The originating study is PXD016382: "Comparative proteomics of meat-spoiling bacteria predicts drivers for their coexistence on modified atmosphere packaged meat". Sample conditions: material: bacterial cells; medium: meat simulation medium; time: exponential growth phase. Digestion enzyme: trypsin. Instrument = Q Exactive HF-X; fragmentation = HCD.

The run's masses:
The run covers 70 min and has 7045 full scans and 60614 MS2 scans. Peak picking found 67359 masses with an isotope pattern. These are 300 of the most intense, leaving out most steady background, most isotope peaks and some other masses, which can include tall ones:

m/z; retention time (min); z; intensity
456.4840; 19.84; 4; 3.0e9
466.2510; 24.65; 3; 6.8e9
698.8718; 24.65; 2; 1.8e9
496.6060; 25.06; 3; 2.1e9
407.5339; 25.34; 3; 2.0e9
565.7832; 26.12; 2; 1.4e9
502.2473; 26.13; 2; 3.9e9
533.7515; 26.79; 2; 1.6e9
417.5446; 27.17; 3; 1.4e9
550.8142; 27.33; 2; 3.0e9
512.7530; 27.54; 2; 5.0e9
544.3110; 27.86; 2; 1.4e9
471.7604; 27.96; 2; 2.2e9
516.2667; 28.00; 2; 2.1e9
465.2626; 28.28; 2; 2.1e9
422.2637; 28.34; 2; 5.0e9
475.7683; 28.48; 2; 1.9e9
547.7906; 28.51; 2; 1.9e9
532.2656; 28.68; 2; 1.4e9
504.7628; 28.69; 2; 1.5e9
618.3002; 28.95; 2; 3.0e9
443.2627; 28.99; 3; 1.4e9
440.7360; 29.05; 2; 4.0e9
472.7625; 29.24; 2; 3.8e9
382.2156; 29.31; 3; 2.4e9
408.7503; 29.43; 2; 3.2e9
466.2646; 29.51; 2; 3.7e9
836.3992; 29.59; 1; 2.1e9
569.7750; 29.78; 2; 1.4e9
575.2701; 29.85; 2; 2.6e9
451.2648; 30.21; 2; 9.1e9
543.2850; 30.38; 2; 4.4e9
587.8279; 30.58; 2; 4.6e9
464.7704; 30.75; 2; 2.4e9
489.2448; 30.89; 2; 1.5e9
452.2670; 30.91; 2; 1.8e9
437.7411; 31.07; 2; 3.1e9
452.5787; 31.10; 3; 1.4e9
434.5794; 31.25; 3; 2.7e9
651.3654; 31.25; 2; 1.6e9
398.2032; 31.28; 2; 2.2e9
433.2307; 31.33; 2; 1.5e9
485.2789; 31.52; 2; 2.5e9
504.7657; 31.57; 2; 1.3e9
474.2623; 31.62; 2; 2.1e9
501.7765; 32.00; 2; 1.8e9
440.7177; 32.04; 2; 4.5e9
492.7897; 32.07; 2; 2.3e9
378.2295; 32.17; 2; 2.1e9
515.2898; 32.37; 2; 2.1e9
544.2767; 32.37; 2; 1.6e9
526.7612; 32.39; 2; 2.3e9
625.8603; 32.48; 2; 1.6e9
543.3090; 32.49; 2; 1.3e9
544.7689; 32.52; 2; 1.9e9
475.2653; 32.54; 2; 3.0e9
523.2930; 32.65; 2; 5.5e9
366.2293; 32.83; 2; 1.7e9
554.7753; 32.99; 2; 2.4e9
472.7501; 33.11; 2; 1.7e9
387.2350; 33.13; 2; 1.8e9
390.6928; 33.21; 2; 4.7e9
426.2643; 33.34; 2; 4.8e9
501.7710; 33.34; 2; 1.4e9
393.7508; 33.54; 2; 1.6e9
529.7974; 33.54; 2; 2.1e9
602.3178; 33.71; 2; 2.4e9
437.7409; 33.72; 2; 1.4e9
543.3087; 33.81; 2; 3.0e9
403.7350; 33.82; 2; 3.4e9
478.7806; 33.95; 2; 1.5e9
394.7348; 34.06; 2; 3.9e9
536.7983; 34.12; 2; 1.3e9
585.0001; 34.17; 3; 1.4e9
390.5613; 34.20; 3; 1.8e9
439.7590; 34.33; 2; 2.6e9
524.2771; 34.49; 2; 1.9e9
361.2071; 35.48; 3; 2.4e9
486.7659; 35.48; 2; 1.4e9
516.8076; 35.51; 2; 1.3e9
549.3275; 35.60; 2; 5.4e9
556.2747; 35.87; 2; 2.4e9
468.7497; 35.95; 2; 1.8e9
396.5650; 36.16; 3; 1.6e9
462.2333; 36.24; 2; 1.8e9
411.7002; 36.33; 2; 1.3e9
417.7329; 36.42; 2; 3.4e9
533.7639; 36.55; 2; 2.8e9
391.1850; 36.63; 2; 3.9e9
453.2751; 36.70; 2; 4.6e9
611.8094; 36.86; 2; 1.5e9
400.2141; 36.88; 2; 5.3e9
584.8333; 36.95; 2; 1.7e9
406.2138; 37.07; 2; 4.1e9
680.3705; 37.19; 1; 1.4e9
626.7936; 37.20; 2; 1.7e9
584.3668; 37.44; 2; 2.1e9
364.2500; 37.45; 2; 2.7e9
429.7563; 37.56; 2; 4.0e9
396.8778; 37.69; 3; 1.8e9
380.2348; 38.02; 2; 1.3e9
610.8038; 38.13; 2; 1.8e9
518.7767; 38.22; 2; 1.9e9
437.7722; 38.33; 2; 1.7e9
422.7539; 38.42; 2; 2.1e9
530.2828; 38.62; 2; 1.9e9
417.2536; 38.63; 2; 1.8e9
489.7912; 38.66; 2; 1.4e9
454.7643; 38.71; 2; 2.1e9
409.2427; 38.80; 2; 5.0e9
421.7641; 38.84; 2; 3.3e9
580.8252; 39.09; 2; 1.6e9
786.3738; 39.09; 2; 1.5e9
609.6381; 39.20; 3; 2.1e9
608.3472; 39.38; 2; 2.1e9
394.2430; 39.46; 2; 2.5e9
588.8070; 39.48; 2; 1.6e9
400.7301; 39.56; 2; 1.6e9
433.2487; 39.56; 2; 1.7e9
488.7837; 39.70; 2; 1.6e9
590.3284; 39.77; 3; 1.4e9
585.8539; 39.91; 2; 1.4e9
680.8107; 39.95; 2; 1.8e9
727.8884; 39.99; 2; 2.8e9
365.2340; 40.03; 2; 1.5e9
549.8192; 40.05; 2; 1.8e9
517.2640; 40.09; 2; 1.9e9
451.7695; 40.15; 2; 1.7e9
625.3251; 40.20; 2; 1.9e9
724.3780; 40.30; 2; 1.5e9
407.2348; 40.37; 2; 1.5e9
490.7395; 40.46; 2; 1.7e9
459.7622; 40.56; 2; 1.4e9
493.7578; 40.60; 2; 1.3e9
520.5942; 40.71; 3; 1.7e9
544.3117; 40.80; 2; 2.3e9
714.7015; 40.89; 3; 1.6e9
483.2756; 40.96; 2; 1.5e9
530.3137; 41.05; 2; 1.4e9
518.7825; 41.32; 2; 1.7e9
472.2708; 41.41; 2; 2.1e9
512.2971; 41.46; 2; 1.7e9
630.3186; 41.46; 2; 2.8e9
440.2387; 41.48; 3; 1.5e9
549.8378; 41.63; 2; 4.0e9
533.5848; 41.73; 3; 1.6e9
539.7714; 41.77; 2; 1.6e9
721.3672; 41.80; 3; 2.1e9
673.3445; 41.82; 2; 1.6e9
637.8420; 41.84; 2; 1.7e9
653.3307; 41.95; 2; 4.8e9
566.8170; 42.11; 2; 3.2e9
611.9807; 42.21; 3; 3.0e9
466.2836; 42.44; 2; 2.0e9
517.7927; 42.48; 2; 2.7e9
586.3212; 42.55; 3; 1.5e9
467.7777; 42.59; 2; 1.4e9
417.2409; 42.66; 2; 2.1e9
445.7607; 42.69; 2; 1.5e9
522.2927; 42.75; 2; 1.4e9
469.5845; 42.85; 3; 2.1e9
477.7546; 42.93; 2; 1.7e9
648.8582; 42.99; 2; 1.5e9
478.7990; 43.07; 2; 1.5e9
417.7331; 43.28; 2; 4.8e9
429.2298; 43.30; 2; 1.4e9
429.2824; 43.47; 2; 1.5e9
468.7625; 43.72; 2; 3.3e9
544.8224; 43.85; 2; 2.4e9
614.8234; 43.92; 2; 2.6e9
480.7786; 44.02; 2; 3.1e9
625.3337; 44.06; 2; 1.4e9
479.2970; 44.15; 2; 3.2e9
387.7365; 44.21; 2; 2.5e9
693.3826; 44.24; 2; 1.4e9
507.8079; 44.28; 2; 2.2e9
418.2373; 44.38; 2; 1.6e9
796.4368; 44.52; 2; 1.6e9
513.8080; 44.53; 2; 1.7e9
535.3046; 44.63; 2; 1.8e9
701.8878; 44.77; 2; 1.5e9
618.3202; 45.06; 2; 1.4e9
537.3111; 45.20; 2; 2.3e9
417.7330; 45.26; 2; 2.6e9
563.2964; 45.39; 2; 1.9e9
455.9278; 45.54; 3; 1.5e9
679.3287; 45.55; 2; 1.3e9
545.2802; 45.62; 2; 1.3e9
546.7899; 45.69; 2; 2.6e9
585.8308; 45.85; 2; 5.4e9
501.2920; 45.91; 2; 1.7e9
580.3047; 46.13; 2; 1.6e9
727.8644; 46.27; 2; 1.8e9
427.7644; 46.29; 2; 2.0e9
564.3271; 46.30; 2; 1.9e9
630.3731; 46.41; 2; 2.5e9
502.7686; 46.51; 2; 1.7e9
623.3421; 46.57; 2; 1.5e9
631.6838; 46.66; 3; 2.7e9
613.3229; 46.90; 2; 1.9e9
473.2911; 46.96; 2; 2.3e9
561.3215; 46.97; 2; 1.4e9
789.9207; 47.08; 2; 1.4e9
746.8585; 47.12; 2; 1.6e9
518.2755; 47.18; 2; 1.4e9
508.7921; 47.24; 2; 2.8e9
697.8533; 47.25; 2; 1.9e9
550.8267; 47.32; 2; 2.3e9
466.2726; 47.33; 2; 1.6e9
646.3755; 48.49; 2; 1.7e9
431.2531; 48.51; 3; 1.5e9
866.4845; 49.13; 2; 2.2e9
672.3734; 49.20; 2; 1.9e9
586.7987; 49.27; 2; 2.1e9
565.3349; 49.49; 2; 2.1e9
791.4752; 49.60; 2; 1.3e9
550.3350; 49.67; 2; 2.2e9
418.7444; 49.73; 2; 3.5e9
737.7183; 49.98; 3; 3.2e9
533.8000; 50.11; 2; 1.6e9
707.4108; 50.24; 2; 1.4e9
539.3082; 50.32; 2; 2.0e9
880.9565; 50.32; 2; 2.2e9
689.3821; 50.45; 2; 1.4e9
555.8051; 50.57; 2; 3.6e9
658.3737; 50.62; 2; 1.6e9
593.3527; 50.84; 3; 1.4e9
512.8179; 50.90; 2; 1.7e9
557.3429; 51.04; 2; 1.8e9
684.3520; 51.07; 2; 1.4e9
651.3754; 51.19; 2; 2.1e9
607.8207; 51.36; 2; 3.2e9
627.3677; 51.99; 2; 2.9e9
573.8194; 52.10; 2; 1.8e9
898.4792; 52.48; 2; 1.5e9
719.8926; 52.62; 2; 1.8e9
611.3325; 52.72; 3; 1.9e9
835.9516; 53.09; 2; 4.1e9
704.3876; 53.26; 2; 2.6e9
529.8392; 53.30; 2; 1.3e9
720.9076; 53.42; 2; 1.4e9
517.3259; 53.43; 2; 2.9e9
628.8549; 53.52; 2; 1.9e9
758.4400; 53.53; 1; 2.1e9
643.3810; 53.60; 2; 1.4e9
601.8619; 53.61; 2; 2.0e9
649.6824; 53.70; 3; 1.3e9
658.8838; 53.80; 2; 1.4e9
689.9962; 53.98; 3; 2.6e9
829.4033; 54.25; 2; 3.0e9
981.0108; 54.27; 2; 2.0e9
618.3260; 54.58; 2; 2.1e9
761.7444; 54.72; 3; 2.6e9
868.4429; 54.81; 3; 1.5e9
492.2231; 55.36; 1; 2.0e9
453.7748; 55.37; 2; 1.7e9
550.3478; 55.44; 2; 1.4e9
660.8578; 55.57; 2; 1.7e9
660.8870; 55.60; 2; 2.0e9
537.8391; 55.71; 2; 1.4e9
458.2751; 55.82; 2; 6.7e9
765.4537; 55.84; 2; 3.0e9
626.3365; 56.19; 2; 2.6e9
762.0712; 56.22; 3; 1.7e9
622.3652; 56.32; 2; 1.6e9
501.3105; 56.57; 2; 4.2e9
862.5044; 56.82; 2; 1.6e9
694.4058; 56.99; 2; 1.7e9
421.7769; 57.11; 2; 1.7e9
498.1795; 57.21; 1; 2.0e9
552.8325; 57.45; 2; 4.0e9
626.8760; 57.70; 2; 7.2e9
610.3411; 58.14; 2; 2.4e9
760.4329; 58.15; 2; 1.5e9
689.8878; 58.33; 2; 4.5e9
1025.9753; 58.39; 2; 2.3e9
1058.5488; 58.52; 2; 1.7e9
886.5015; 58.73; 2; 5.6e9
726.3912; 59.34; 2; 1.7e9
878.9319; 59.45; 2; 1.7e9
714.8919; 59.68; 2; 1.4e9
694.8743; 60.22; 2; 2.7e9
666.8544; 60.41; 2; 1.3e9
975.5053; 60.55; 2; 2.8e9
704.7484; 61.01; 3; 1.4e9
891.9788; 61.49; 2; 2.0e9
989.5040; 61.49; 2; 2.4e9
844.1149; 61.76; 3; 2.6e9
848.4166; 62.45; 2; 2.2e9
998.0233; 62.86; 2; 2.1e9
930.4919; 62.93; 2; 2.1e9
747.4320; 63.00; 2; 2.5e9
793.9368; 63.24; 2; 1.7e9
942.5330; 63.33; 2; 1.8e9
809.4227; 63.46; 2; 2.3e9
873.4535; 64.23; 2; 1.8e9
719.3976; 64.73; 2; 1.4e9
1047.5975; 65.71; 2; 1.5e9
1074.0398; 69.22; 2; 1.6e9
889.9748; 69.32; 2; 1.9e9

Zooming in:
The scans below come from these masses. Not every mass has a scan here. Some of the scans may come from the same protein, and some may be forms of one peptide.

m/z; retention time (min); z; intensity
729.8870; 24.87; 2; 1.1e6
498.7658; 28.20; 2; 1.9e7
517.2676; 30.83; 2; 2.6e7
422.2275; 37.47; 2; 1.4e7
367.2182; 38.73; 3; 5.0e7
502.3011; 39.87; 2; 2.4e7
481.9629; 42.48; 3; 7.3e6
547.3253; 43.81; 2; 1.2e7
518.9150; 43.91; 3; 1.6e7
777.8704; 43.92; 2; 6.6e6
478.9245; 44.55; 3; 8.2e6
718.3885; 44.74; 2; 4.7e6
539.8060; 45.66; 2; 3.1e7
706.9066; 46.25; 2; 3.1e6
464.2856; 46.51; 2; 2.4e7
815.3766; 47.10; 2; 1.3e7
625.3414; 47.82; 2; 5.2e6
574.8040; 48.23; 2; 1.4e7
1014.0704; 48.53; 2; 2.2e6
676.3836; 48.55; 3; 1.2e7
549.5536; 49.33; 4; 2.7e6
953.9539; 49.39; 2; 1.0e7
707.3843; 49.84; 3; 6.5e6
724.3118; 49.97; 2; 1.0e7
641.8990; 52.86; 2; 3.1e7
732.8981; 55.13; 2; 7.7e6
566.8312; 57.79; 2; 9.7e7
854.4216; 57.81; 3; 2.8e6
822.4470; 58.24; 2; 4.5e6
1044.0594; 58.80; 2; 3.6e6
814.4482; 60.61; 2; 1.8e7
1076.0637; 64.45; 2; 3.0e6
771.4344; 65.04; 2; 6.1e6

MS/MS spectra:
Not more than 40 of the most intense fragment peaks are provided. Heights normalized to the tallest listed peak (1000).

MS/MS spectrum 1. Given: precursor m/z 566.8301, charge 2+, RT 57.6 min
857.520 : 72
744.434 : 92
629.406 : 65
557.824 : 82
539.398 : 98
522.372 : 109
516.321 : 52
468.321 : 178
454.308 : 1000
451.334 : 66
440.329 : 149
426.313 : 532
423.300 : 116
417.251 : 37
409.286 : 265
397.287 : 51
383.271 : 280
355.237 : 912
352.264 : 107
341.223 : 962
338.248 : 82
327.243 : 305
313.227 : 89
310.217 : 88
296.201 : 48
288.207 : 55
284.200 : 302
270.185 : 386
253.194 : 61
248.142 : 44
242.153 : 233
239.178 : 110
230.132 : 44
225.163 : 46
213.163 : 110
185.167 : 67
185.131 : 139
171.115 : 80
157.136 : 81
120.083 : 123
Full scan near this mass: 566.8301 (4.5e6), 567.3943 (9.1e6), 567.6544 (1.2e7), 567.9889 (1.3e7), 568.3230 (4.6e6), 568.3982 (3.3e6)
Leading candidate: QFLDLVEIR (prob. 90%)
Peaks accounted for: 120.08 [imm(F)], 248.14 [a2], 288.21 [y2], 417.25 [y3], 516.32 [y4], 557.82 [p-H2O^2], 629.41 [y5], 744.43 [y6], 857.52 [y7]

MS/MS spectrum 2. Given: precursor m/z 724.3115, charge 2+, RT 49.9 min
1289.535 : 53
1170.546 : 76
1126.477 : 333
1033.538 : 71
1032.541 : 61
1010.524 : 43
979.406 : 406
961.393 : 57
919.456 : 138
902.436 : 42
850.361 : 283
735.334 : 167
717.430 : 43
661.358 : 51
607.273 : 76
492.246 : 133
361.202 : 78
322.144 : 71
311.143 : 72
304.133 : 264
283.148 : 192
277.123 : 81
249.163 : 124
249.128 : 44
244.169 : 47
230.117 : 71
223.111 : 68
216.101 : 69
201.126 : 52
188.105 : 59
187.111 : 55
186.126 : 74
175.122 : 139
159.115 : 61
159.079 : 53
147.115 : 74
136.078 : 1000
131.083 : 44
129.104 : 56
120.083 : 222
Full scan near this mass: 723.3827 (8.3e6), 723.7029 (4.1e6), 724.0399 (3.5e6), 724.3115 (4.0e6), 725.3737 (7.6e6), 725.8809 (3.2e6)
Leading candidate: ASYFEDQDMWR (prob. 99%)
Peaks accounted for: 120.08 [imm(F)], 131.08 [a2], 136.08 [imm(Y)], 159.08 [b2], 175.12 [y1], 249.13 [int FE-CO], 277.12 [int FE], 283.15 [int YF-CO], 304.13 [b3-H2O], 311.14 [int YF], 322.14 [b3], 361.20 [y2], 492.25 [y3], 607.27 [y4], 735.33 [y5], 850.36 [y6], 961.39 [y7-H2O], 979.41 [y7], 1126.48 [y8], 1289.54 [y9]

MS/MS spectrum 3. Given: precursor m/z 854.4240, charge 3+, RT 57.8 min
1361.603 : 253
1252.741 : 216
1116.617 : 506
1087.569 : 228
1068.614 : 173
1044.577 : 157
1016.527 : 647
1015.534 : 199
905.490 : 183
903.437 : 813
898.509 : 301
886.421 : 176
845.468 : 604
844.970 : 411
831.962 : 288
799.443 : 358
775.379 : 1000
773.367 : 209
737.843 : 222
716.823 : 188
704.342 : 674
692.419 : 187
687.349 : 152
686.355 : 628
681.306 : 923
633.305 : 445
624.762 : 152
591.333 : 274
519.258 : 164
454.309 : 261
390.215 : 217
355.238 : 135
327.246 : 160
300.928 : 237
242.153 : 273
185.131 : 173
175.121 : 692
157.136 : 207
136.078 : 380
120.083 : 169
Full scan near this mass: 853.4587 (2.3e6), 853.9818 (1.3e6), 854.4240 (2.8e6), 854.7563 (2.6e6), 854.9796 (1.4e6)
Leading candidate: LPMHTDMSYGLDLALQAANESQR (prob. 90%)
Peaks accounted for: 136.08 [imm(Y)], 157.14 [int LA-CO], 175.12 [y1], 185.13 [int LA], 242.15 [int LQ], 390.22 [y3], 519.26 [y4], 633.31 [y5], 681.31 [b12^2], 704.34 [y6], 737.84 [b13^2], 773.37 [b14^2], 775.38 [y7], 886.42 [y8-NH3], 903.44 [y8], 1016.53 [y9], 1087.57 [y10], 1361.60 [b12]

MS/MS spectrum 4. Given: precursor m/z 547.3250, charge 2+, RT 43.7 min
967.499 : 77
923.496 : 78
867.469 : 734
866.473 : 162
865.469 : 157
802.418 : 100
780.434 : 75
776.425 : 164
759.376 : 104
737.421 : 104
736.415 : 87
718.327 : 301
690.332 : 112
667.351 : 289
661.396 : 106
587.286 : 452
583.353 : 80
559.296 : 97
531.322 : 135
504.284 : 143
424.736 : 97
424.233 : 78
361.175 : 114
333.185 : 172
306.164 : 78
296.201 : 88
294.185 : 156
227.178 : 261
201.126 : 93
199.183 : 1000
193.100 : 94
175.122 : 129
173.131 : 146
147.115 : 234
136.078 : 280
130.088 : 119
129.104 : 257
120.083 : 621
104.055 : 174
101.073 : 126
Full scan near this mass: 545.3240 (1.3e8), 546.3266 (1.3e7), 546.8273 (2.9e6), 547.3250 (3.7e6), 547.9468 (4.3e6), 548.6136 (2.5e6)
Leading candidate: LISLYSAQAK (prob. 99%)
Peaks accounted for: 101.07 [imm(Q)], 129.10 [y1-H2O], 130.09 [y1-NH3], 136.08 [imm(Y)], 147.12 [y1], 199.18 [a2], 201.13 [y2-NH3], 227.18 [b2], 296.20 [b3-H2O], 504.28 [y5], 667.35 [y6], 780.43 [y7], 867.47 [y8]

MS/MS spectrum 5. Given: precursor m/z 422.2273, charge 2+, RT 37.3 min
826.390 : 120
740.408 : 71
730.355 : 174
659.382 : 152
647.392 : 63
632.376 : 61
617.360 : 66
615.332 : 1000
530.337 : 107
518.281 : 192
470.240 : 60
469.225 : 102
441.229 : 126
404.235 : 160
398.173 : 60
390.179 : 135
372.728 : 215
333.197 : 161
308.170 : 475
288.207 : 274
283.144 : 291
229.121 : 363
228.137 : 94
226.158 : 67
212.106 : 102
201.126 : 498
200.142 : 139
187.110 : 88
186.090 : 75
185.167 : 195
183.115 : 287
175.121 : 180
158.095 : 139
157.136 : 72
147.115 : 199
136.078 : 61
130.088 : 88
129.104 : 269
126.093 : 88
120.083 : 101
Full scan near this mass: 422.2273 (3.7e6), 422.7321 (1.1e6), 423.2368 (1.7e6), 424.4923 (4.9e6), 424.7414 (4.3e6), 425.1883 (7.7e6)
Leading candidate: IDPNAWK (prob. 99%)
Peaks accounted for: 129.10 [y1-H2O], 130.09 [y1-NH3], 147.12 [y1], 158.10 [int NA-CO], 186.09 [int NA], 201.13 [a2], 212.11 [int PN], 229.12 [b2], 283.14 [int PNA], 308.17 [y5^2], 333.20 [y2], 398.17 [int DPNA], 404.24 [y3], 469.23 [int PNAW], 518.28 [y4], 615.33 [y5], 730.36 [y6]

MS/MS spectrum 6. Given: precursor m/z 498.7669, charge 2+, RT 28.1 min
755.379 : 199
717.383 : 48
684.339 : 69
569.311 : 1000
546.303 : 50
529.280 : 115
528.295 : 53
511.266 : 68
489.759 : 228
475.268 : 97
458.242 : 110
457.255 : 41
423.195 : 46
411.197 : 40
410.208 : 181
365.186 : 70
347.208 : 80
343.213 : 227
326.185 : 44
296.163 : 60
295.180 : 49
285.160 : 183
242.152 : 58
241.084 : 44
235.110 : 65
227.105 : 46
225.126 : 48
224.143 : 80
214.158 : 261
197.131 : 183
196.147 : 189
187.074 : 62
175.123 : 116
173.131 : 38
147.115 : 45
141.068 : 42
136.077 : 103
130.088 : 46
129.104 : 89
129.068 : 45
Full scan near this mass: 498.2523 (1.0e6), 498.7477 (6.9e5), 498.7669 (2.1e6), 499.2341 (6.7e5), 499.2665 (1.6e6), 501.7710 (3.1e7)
Leading candidate: QIADPEPAR (prob. 99%)
Peaks accounted for: 175.12 [y1], 187.07 [int AD], 214.16 [a2], 224.14 [b2-H2O], 225.13 [b2-NH3], 227.11 [int PE], 242.15 [b2], 285.16 [y5^2], 295.18 [b3-H2O], 296.16 [b3-NH3], 326.19 [y3-NH3], 343.21 [y3], 410.21 [b4-H2O], 411.20 [b4-NH3], 489.76 [p-H2O^2], 569.31 [y5], 684.34 [y6], 755.38 [y7]

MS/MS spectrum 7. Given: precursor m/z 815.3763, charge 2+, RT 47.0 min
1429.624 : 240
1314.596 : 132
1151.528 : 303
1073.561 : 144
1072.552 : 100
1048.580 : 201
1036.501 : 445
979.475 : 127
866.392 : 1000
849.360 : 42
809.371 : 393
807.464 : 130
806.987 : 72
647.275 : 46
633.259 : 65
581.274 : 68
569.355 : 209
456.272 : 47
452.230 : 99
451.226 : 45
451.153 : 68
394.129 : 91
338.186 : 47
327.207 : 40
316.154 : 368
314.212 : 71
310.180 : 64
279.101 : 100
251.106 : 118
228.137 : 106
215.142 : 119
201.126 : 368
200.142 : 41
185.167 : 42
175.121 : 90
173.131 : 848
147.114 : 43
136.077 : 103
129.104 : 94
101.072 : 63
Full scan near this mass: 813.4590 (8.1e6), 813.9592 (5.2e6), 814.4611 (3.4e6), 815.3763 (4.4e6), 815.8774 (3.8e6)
Leading candidate: TVDYDGLGPMENYR (prob. 99%)
Peaks accounted for: 136.08 [imm(Y)], 173.13 [a2], 175.12 [y1], 201.13 [b2], 228.14 [int GLG], 251.11 [int DY-CO], 279.10 [int DY], 316.15 [b3], 338.19 [y2], 394.13 [int DYD], 451.15 [int DYDG], 452.23 [y3], 581.27 [y4], 633.26 [b6-H2O], 809.37 [y6], 849.36 [y7-NH3], 866.39 [y7], 979.48 [y8], 1036.50 [y9], 1151.53 [y10], 1314.60 [y11], 1429.62 [y12]

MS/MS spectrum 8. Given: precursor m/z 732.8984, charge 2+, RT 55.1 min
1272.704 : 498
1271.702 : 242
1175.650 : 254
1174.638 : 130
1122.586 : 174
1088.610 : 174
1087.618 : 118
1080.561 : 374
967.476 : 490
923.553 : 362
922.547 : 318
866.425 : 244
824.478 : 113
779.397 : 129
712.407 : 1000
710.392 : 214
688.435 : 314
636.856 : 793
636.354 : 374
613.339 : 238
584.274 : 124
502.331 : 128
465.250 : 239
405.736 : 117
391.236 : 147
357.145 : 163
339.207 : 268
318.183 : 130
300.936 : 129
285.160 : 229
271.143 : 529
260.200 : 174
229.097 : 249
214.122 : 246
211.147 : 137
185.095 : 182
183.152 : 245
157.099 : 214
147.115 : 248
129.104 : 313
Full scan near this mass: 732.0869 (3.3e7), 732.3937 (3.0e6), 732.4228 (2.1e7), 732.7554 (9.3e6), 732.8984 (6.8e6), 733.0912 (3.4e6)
Leading candidate: VNGLLTSWQFGNK isolated at M+1 (prob. 99%)
Peaks accounted for: 129.10 [y1-H2O], 147.12 [y1], 214.12 [b2], 271.14 [b3], 285.16 [int NGL], 318.18 [y3], 465.25 [y4], 779.40 [y6], 866.43 [y7], 967.48 [y8], 1080.56 [y9]

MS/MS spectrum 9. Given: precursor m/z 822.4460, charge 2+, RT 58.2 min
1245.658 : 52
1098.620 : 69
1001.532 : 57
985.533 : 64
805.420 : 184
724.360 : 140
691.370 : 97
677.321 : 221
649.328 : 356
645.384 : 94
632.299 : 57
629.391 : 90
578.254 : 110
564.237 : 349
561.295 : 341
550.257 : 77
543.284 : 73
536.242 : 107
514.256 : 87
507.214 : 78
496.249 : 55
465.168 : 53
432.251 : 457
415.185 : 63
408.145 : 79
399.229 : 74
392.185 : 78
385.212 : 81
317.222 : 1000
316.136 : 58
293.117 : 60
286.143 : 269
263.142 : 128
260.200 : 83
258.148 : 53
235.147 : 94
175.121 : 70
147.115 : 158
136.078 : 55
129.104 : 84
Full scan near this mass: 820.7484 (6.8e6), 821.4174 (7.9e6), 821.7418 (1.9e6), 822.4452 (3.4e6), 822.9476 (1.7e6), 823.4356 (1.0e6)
Leading candidate: DGLLM(ox)LNNQPLMIR (prob. 85%); alternatively none of these (prob. 15%)
Peaks accounted for: 175.12 [y1], 258.15 [a3], 286.14 [b3], 399.23 [b4], 629.39 [y5], 985.53 [y8], 1098.62 [y9], 1245.66 [y10]

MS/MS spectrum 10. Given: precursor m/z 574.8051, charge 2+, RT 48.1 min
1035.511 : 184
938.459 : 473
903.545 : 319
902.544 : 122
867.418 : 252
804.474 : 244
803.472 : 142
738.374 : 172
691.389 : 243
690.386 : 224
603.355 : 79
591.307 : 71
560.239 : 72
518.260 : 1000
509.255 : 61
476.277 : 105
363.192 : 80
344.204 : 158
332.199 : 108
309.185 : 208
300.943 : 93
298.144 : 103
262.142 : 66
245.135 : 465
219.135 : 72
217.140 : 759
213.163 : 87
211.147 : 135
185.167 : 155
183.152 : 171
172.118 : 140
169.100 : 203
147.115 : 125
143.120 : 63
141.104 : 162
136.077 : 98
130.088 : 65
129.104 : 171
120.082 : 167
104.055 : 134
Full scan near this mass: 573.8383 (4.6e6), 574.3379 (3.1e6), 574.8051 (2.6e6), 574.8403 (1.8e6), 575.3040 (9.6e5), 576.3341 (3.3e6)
Leading candidate: LPAEFDLTDK (prob. 99%)
Peaks accounted for: 120.08 [imm(F)], 129.10 [y1-H2O], 130.09 [y1-NH3], 141.10 [int PA-CO], 147.12 [y1], 169.10 [int PA], 183.15 [a2], 211.15 [b2], 262.14 [y2], 298.14 [int PAE], 363.19 [y3], 476.28 [y4], 509.26 [y9-H2O^2], 518.26 [y9^2], 560.24 [int PAEFD], 591.31 [y5], 738.37 [y6], 867.42 [y7], 938.46 [y8], 1035.51 [y9]
Likely also present: MIVLSGTIGAGK (2+, m/z 573.84): 245.14 [b2], 332.20 [y4], 344.20 [b3], 603.36 [y7], 690.39 [y8], 803.47 [y9], 902.54 [y10]

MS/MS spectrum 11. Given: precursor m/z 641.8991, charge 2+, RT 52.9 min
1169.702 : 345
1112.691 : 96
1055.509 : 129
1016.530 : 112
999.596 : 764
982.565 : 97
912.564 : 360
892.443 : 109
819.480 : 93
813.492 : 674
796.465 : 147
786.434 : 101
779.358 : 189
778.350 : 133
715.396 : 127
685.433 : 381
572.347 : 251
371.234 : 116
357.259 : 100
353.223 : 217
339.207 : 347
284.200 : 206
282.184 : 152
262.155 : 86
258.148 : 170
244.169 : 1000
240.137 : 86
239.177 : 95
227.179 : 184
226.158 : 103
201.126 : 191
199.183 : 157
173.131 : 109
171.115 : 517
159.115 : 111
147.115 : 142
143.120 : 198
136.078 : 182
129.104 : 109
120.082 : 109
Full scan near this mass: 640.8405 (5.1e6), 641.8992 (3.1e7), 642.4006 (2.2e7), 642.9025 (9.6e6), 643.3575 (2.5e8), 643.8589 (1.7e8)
Leading candidate: IGLSVQLNTLPK (prob. 99%)
Peaks accounted for: 129.10 [y1-H2O], 143.12 [a2], 147.12 [y1], 171.12 [b2], 173.13 [int LS-CO], 201.13 [int LS], 226.16 [y2-H2O], 240.14 [int GLS-H2O], 244.17 [y2], 258.15 [int GLS], 284.20 [b3], 353.22 [b4-H2O], 371.23 [b4], 572.35 [y5], 685.43 [y6], 796.47 [y7-NH3], 813.49 [y7], 912.56 [y8], 982.57 [y9-NH3], 999.60 [y9], 1112.69 [y10], 1169.70 [y11]

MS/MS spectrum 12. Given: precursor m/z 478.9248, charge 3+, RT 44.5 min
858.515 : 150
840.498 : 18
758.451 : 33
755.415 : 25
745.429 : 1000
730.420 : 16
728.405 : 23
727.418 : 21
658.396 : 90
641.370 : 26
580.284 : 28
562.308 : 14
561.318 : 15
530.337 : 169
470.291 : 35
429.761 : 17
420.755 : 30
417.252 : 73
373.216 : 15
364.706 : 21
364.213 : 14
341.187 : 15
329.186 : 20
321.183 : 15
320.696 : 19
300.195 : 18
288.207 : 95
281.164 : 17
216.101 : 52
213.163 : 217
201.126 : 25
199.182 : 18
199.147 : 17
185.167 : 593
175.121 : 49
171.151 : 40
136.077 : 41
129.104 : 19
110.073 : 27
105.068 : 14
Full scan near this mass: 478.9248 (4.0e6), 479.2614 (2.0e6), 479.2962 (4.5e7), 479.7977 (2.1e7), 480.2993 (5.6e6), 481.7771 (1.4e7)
Leading candidate: QTLVHYLGMASSK (prob. 60%); alternatively none of these (prob. 40%)
Peaks accounted for: 110.07 [imm(H)], 136.08 [imm(Y)], 281.16 [b5-H2O^2], 321.18 [y3], 561.32 [b5-H2O], 562.31 [b5-NH3], 580.28 [y6]

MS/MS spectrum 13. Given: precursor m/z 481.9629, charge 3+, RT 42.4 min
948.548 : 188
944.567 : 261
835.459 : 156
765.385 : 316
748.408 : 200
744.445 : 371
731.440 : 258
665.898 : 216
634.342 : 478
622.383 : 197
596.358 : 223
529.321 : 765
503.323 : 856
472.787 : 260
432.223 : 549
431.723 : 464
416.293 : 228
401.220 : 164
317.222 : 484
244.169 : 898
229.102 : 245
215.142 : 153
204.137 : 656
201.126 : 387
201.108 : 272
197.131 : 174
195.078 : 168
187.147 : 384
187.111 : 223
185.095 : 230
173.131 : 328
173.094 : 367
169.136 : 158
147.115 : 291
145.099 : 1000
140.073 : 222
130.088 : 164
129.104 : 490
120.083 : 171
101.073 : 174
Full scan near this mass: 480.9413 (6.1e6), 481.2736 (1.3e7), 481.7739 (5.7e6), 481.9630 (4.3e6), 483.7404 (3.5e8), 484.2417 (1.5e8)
Leading candidate: LSSVLSISKPAVSR (prob. 90%)
Peaks accounted for: 173.13 [a2], 201.13 [b2], 472.79 [y9^2], 529.32 [y5], 622.38 [y12^2], 665.90 [y13^2], 744.45 [y7], 944.57 [y9]

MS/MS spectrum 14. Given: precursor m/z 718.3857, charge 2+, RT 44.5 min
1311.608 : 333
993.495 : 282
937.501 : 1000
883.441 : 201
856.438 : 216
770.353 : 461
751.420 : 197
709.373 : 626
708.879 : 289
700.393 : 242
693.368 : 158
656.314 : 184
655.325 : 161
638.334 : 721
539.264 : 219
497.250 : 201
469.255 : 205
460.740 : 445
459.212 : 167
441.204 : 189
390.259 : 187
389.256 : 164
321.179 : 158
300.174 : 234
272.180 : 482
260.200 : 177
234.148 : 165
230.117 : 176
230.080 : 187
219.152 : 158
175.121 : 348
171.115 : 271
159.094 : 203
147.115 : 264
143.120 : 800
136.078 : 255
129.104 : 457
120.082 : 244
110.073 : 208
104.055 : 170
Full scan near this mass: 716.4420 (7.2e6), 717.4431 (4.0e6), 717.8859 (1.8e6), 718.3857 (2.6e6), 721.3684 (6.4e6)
Leading candidate: QTLVHYLGMASSK isolated at M+1 (prob. 99%)
Peaks accounted for: 104.06 [imm(M)], 110.07 [imm(H)], 129.10 [y1-H2O], 136.08 [imm(Y)], 147.12 [y1], 230.12 [b2], 234.15 [y2], 321.18 [y3], 497.25 [y9^2], 693.37 [y7], 708.88 [p-H2O^2], 709.37 [p-NH3^2], 856.44 [y8], 993.50 [y9]

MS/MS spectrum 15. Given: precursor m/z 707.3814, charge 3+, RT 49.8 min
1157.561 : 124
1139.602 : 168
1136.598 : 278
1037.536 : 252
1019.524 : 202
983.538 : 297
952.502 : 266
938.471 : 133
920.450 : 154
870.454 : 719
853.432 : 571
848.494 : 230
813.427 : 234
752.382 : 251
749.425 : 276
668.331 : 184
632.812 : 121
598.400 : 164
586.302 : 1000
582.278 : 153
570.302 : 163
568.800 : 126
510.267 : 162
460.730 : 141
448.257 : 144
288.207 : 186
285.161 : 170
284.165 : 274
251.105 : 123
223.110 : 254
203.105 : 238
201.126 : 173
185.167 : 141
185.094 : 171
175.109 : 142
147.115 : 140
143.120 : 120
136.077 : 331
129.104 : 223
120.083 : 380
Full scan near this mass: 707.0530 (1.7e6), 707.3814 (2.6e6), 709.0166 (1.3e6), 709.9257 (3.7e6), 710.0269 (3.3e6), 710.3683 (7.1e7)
Leading candidate: AGIIHNNMSVVIGNLPENAR isolated at M+1 (prob. 90%)
Peaks accounted for: 285.16 [int IGN], 460.73 [b9-H2O^2], 510.27 [b10-H2O^2], 568.80 [b11^2], 586.30 [y5], 813.43 [y7], 853.43 [y8-NH3], 870.45 [y8], 920.45 [b9-H2O], 938.47 [b9], 983.54 [y9], 1019.52 [b10-H2O], 1037.54 [b10], 1136.60 [b11]

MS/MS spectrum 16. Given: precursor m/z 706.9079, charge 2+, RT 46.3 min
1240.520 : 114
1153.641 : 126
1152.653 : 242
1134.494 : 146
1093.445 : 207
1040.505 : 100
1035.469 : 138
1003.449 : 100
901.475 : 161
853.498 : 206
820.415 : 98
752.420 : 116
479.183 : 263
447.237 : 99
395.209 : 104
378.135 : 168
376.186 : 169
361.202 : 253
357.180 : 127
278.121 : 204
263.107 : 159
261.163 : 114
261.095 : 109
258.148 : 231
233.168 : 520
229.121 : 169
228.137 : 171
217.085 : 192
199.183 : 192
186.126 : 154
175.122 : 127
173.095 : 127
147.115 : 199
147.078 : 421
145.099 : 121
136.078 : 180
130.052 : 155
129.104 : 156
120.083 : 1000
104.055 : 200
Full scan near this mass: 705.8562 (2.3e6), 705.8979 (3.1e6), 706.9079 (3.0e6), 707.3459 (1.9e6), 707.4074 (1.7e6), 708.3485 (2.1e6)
Leading candidate: FIDALSQHIIQK (prob. 90%)
Peaks accounted for: 120.08 [imm(F)], 129.10 [y1-H2O], 147.12 [y1], 233.17 [a2], 258.15 [y2-NH3], 261.16 [b2], 853.50 [y7], 1152.65 [y10]

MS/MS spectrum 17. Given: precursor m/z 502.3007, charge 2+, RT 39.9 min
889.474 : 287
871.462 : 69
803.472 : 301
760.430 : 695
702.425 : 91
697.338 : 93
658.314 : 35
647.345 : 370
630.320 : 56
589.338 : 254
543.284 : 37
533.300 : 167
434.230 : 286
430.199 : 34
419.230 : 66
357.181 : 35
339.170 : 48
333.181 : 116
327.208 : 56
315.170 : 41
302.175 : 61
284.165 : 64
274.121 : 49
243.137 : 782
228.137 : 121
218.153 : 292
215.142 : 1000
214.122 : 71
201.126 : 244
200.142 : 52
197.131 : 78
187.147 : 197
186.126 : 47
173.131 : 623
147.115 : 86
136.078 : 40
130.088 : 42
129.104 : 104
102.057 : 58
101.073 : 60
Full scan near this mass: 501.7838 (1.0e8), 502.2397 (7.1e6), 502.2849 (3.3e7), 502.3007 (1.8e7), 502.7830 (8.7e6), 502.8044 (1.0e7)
Leading candidate: TVTLGLSNAK (prob. 99%)
Peaks accounted for: 129.10 [y1-H2O], 130.09 [y1-NH3], 147.12 [y1], 173.13 [a2], 200.14 [y2-H2O], 201.13 [b2], 218.15 [y2], 284.17 [b3-H2O], 302.18 [b3], 315.17 [y3-NH3], 419.23 [y4], 589.34 [y6], 702.43 [y7], 803.47 [y8]
Likely also present: IEINVTDAK (2+, m/z 501.78): 243.14 [b2], 333.18 [y3], 434.23 [y4], 533.30 [y5], 647.35 [y6], 760.43 [y7], 889.47 [y8]

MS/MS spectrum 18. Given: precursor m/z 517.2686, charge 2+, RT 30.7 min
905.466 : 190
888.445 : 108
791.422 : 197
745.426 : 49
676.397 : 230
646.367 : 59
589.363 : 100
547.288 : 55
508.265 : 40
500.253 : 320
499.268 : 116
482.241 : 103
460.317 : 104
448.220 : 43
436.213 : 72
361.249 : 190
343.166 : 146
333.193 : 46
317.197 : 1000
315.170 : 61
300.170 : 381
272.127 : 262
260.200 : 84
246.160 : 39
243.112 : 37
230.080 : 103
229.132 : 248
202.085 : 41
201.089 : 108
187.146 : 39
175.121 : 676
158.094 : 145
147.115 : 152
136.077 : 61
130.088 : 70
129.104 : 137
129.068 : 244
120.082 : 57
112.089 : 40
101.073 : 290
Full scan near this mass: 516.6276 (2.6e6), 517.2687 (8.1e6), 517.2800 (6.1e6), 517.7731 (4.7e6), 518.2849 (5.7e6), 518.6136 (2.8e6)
Leading candidate: GANDSEVTLK (prob. 99%)
Peaks accounted for: 101.07 [a2], 129.07 [b2], 129.10 [y1-H2O], 130.09 [y1-NH3], 147.12 [y1], 243.11 [b3], 260.20 [y2], 361.25 [y3], 460.32 [y4], 508.27 [p-H2O^2], 589.36 [y5], 676.40 [y6], 791.42 [y7], 888.45 [y8-NH3], 905.47 [y8]

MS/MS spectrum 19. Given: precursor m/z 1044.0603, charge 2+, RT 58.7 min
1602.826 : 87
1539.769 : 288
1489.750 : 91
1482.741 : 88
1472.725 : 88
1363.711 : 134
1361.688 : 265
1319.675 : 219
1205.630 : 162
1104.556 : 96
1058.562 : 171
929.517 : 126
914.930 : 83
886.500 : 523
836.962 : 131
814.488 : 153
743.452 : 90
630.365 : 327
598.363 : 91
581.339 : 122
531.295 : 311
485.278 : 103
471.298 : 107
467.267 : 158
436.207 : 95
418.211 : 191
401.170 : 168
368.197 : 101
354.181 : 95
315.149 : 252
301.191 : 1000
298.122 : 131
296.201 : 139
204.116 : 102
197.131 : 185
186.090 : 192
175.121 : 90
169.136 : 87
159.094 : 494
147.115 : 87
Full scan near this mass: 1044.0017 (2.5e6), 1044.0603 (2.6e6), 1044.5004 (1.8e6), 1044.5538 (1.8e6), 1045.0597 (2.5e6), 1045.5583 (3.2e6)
Leading candidate: ANVSLLQGSLNDFEQGLPGK (prob. 90%)
Peaks accounted for: 147.12 [y1], 186.09 [b2], 301.19 [y3], 354.18 [b4-H2O], 467.27 [b5-H2O], 471.30 [y5], 485.28 [b5], 581.34 [b6-NH3], 598.36 [b6], 1104.56 [y10], 1361.69 [y13], 1472.73 [y14-NH3], 1489.75 [y14], 1602.83 [y15]

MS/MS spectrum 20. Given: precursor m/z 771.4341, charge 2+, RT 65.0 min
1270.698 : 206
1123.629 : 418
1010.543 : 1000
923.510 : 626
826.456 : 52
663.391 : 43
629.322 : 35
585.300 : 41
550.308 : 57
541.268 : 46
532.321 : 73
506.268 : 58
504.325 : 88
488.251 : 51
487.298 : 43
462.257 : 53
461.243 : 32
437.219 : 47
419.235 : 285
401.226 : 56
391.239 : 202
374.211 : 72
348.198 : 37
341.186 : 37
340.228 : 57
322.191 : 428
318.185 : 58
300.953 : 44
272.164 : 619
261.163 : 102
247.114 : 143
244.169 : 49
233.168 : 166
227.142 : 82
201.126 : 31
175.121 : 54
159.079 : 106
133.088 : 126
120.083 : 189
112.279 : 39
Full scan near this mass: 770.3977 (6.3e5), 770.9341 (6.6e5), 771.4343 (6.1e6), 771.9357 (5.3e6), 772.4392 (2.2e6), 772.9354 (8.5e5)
Leading candidate: TGLFISPYIIDFR (prob. 99%)
Peaks accounted for: 120.08 [imm(F)], 159.08 [b2], 175.12 [y1], 201.13 [int IS], 233.17 [int LF-CO], 244.17 [a3], 261.16 [int LF], 272.16 [b3], 318.19 [int GLF], 322.19 [y2], 348.20 [int FIS], 374.21 [int PYI], 391.24 [a4], 401.23 [b4-H2O], 419.24 [b4], 437.22 [y3], 461.24 [int ISPY], 462.26 [y7^2], 487.30 [int PYII], 504.33 [a5], 532.32 [b5], 550.31 [y4], 663.39 [y5], 826.46 [y6], 923.51 [y7], 1010.54 [y8], 1123.63 [y9], 1270.70 [y10]

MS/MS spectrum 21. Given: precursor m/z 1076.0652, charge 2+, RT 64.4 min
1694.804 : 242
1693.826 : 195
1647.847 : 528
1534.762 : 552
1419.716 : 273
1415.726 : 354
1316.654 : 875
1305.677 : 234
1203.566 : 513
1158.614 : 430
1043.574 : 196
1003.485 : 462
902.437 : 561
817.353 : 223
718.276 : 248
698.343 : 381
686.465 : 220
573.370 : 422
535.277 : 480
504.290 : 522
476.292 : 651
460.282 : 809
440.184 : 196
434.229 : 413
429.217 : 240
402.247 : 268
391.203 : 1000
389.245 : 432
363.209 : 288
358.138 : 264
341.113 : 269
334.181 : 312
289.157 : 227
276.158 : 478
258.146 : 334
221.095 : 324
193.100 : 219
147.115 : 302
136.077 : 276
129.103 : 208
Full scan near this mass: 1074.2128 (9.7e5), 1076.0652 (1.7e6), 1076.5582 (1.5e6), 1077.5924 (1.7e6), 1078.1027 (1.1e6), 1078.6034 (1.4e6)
Leading candidate: GYLGILDNFDNNELLAIEK (prob. 99%)
Peaks accounted for: 129.10 [y1-H2O], 136.08 [imm(Y)], 147.12 [y1], 193.10 [a2], 221.10 [b2], 258.15 [y2-H2O], 276.16 [y2], 334.18 [b3], 358.14 [int NNE], 363.21 [a4], 389.25 [y3], 391.20 [b4], 460.28 [y4], 476.29 [a5], 504.29 [b5], 573.37 [y5], 1158.61 [y10], 1305.68 [y11], 1534.76 [y13], 1647.85 [y14]

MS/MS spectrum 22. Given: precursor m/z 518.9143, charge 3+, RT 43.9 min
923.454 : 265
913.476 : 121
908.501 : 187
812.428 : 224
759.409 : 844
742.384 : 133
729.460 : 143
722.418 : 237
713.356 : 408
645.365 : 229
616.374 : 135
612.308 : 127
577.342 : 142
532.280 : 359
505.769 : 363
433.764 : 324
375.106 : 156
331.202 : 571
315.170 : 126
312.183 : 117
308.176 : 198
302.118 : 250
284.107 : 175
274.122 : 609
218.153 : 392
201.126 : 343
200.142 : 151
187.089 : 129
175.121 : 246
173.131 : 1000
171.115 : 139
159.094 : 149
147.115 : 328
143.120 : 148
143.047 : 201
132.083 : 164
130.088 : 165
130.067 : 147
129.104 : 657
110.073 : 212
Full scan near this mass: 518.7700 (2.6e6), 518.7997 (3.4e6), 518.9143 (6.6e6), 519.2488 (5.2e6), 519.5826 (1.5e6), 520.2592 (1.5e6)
Leading candidate: DWENPTVTNWHR (prob. 99%)
Peaks accounted for: 110.07 [imm(H)], 159.09 [imm(W)], 175.12 [y1], 274.12 [a2], 284.11 [b2-H2O], 302.12 [b2], 312.18 [y2], 315.17 [int VTN], 505.77 [y8^2], 612.31 [y4], 713.36 [y5], 812.43 [y6], 913.48 [y7]

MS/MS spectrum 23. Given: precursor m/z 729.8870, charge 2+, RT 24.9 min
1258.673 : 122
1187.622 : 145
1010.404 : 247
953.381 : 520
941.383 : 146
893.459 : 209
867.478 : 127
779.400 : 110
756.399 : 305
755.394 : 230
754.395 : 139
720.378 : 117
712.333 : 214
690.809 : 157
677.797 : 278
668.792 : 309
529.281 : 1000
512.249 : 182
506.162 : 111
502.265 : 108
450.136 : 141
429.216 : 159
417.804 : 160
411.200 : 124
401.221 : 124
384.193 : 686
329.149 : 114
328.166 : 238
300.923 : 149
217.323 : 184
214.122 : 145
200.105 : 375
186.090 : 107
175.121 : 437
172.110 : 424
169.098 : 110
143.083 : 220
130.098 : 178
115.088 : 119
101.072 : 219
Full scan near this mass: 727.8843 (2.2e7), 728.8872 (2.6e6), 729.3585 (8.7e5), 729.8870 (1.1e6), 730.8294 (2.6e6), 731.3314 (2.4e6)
Leading candidate: unassigned

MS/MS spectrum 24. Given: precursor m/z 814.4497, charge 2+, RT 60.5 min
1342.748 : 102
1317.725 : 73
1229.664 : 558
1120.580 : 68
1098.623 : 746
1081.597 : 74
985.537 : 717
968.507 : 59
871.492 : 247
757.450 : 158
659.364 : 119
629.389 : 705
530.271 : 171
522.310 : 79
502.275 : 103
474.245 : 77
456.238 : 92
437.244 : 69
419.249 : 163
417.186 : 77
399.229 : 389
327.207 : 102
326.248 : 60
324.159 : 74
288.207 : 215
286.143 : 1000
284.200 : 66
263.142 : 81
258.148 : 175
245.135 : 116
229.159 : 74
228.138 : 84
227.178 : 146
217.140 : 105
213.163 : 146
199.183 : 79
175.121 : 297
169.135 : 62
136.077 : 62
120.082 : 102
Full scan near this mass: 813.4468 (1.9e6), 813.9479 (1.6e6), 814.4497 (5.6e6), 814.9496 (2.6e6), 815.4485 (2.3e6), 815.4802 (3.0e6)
Against scan 9, the neutral mass is about 15.99 Da lighter. Recurring here: that scan's b3, b4, y1, y5, y8 and y9. Shifted by that mass: scan 9's y10 to 1229.66.
Leading candidate: DGLLMLNNQPLMIR (prob. 99%)
Peaks accounted for: 175.12 [y1], 199.18 [int LL-CO], 217.14 [int LM-CO], 227.18 [int LL], 228.14 [int LN], 245.14 [int LM], 258.15 [a3], 284.20 [int GLL], 286.14 [b3], 288.21 [y2], 399.23 [b4], 419.25 [y3], 502.28 [a5], 530.27 [b5], 629.39 [y5], 757.45 [y6], 871.49 [y7], 968.51 [y8-NH3], 985.54 [y8], 1081.60 [y9-NH3], 1098.62 [y9], 1229.66 [y10], 1342.75 [y11]

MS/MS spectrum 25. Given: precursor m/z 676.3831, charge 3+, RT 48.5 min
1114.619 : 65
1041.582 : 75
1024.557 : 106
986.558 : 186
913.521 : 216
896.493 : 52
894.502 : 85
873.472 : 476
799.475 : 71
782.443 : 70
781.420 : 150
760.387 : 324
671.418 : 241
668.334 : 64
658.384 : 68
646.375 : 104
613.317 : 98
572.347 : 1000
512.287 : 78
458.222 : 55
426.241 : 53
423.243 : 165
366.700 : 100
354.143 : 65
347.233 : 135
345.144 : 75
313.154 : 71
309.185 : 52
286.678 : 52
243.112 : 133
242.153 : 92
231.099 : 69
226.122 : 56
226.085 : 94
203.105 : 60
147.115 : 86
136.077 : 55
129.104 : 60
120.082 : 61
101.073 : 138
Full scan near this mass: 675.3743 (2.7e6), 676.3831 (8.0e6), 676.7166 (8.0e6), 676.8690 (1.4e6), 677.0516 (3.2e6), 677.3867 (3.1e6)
Leading candidate: LAYHQFIIQNQVPQSLK (prob. 99%)
Peaks accounted for: 101.07 [imm(Q)], 120.08 [imm(F)], 129.10 [y1-H2O], 136.08 [imm(Y)], 147.12 [y1], 226.12 [int PQ], 242.15 [int IQ], 243.11 [int QN], 286.68 [y5^2], 313.15 [int PQS], 347.23 [y3], 426.24 [int PQSL], 512.29 [y9-H2O^2], 572.35 [y5], 613.32 [b5], 671.42 [y6], 760.39 [b6], 782.44 [y7-NH3], 799.48 [y7], 873.47 [b7], 896.49 [y8-NH3], 913.52 [y8], 986.56 [b8], 1024.56 [y9-NH3], 1041.58 [y9], 1114.62 [b9]
Likely also present: TENLILATDAYK (2+, m/z 676.37): 231.10 [b2], 345.14 [b3], 668.33 [y6], 781.42 [y7], 894.50 [y8]

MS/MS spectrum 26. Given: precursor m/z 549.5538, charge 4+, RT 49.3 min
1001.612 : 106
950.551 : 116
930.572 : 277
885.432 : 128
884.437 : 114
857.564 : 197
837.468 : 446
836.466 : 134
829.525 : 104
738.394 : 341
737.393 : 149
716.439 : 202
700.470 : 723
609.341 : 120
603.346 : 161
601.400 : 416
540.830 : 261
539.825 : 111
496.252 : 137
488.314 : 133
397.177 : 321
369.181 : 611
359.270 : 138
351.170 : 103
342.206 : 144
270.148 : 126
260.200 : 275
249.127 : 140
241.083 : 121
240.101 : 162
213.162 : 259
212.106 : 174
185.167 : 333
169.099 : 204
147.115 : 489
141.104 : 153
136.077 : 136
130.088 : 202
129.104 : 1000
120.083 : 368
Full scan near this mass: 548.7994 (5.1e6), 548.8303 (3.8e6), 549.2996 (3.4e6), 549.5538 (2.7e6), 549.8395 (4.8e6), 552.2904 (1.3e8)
Leading candidate: FELIKPNVMIDGAHNAQGLK (prob. 60%); alternatively none of these (prob. 40%)
Peaks accounted for: 120.08 [imm(F)], 130.09 [y1-NH3], 147.12 [y1], 249.13 [a2], 260.20 [y2]

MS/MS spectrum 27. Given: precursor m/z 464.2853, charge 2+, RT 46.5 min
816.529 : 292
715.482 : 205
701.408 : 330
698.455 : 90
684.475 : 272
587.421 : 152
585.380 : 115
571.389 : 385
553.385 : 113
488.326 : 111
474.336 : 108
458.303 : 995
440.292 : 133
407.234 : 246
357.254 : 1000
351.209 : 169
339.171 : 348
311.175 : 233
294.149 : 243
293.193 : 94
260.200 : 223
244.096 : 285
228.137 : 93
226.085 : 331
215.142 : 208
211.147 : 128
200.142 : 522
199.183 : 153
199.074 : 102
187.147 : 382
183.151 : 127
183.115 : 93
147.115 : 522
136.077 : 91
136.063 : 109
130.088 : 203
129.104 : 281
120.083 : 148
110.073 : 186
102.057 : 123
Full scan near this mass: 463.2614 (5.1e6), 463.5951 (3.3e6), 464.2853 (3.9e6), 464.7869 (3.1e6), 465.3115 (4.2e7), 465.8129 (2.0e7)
Leading candidate: ENLLTPLK (prob. 99%)
Peaks accounted for: 102.06 [a1], 129.10 [y1-H2O], 130.09 [y1-NH3], 147.12 [y1], 183.15 [int PL-CO], 187.15 [int LT-CO], 200.14 [int NL-CO], 211.15 [int PL], 215.14 [int LT], 226.09 [b2-H2O], 228.14 [int NL], 244.10 [b2], 260.20 [y2], 339.17 [b3-H2O], 357.25 [y3], 440.29 [y4-H2O], 458.30 [y4], 571.39 [y5], 684.48 [y6]

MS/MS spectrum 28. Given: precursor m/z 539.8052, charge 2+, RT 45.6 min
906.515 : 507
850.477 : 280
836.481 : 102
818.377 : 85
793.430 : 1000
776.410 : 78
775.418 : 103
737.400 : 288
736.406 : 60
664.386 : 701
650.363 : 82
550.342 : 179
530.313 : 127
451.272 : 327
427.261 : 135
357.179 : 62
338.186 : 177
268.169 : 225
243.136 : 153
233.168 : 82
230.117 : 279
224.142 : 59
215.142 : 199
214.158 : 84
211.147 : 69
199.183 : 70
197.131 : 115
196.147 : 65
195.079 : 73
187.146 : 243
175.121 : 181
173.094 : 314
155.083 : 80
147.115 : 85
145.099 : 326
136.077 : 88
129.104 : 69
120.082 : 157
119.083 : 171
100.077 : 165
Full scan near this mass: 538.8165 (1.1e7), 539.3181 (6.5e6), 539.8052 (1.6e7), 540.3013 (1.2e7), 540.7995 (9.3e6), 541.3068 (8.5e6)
Leading candidate: ATIENVLYR (prob. 99%)
Peaks accounted for: 136.08 [imm(Y)], 145.10 [a2], 155.08 [b2-H2O], 173.09 [b2], 175.12 [y1], 187.15 [int TI-CO], 197.13 [int TI-H2O], 215.14 [int TI], 243.14 [int IE], 268.17 [b3-H2O], 338.19 [y2], 357.18 [int IEN], 451.27 [y3], 550.34 [y4], 664.39 [y5], 775.42 [y6-H2O], 776.41 [y6-NH3], 793.43 [y6], 906.52 [y7]

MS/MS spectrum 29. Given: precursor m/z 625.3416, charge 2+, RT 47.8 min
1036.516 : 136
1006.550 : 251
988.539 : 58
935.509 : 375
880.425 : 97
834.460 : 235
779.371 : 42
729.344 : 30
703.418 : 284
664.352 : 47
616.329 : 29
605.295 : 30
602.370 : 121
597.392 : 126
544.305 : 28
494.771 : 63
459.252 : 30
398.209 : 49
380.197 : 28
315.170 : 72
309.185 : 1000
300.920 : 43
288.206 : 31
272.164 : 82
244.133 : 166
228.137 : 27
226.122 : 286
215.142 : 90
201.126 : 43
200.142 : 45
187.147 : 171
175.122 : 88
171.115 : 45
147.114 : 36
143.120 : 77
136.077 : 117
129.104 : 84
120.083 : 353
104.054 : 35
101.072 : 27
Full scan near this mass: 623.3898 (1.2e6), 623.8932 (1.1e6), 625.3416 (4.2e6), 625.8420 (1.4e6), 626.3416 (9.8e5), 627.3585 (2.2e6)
Leading candidate: GSVATMTSNILR (prob. 99%)
Peaks accounted for: 104.05 [imm(M)], 143.12 [int VA-CO], 171.12 [int VA], 175.12 [y1], 200.14 [int NI-CO], 226.12 [b3-H2O], 228.14 [int NI], 244.13 [b3], 272.16 [int VAT], 288.21 [y2], 315.17 [b4], 398.21 [b5-H2O], 459.25 [y8-H2O^2], 494.77 [y9-H2O^2], 544.31 [y10-H2O^2], 602.37 [y5], 616.33 [p-H2O^2], 703.42 [y6], 834.46 [y7], 935.51 [y8], 988.54 [y9-H2O], 1006.55 [y9]

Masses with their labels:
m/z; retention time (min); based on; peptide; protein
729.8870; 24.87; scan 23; unlabelled; -
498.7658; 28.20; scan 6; QIADPEPAR; beta-galactosidase (A0ABP2B9W6)
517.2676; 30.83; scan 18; GANDSEVTLK; beta-galactosidase (A0ABP2B9W6)
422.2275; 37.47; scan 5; IDPNAWK; beta-galactosidase (A0ABP2B9W6)
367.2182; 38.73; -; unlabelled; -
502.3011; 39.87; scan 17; TVTLGLSNAK; beta-galactosidase (A0ABP2B9W6)
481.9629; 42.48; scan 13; LSSVLSISKPAVSR; MarR family transcriptional regulator (A0A9Q3SXT6)
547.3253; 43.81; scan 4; LISLYSAQAK; MarR family transcriptional regulator (A0A9Q3SXT6)
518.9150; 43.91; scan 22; DWENPTVTNWHR; beta-galactosidase (A0ABP2B9W6)
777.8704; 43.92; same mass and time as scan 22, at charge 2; DWENPTVTNWHR; beta-galactosidase (A0ABP2B9W6)
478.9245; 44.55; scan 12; QTLVHYLGMASSK (uncertain); Prenyltransferase (A0A9Q3SVK4), if the peptide is right
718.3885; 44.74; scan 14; QTLVHYLGMASSK isolated at M+1; Prenyltransferase (A0A9Q3SVK4)
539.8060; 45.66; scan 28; ATIENVLYR; beta-galactosidase (A0ABP2B9W6)
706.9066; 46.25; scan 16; FIDALSQHIIQK; MarR family transcriptional regulator (A0A9Q3SXT6)
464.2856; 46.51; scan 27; ENLLTPLK; beta-galactosidase (A0ABP2B9W6)
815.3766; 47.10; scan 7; TVDYDGLGPMENYR; beta-galactosidase (A0ABP2B9W6)
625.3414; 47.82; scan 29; GSVATMTSNILR; Bifunctional folylpolyglutamate synthase/dihydrofolate synthase (A0A9Q3SZ02)
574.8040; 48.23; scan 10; LPAEFDLTDK; beta-galactosidase (A0ABP2B9W6)
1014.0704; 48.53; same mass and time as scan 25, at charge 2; LAYHQFIIQNQVPQSLK; beta-galactosidase (A0ABP2B9W6)
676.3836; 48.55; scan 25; LAYHQFIIQNQVPQSLK; beta-galactosidase (A0ABP2B9W6)
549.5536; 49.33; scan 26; FELIKPNVMIDGAHNAQGLK (uncertain); Bifunctional folylpolyglutamate synthase/dihydrofolate synthase (A0A9Q3SZ02), if the peptide is right
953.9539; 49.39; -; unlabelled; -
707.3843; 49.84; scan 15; AGIIHNNMSVVIGNLPENAR isolated at M+1; Bifunctional folylpolyglutamate synthase/dihydrofolate synthase (A0A9Q3SZ02)
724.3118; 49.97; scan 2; ASYFEDQDMWR; beta-galactosidase (A0ABP2B9W6)
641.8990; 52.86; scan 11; IGLSVQLNTLPK; beta-galactosidase (A0ABP2B9W6)
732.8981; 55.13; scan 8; VNGLLTSWQFGNK isolated at M+1; beta-galactosidase (A0ABP2B9W6)
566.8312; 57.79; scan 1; QFLDLVEIR; Prenyltransferase (A0A9Q3SVK4)
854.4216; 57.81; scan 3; LPMHTDMSYGLDLALQAANESQR; beta-galactosidase (A0ABP2B9W6)
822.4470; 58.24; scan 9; DGLLM(ox)LNNQPLMIR; beta-galactosidase (A0ABP2B9W6)
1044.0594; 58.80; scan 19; ANVSLLQGSLNDFEQGLPGK; Bifunctional folylpolyglutamate synthase/dihydrofolate synthase (A0A9Q3SZ02)
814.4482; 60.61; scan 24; DGLLMLNNQPLMIR; beta-galactosidase (A0ABP2B9W6)
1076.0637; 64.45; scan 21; GYLGILDNFDNNELLAIEK; MarR family transcriptional regulator (A0A9Q3SXT6)
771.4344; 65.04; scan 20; TGLFISPYIIDFR; Bifunctional folylpolyglutamate synthase/dihydrofolate synthase (A0A9Q3SZ02)

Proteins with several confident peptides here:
- Scans 1 and 14: 2 peptides of Prenyltransferase (KIJ12_00890, A0A9Q3SVK4). These scans cover residues 5-13 and 205-217 of its 295 residues. Scan 12 may belong here too.
- Scans 2, 3, 5, 6, 7, 8, 9, 10, 11, 17, 18, 22, 24, 25, 27 and 28: 15 peptides of beta-galactosidase (C122C_1097, A0ABP2B9W6). These scans cover residues 2-10, 12-46, 164-173, 191-201, 280-289, 335-348, 715-741, 765-785, 805-811 and 879-913 of its 1032 residues.
- Scans 4, 13, 16 and 21: 4 peptides of MarR family transcriptional regulator (KIJ12_07340, A0A9Q3SXT6). These scans cover residues 13-22, 65-78 and 125-155 of its 156 residues.
- Scans 15, 19, 20 and 29: 4 peptides of Bifunctional folylpolyglutamate synthase/dihydrofolate synthase (C122C_0962, A0A9Q3SZ02). These scans cover residues 53-64, 70-82, 189-208 and 215-234 of its 396 residues. Scan 26 may belong here too.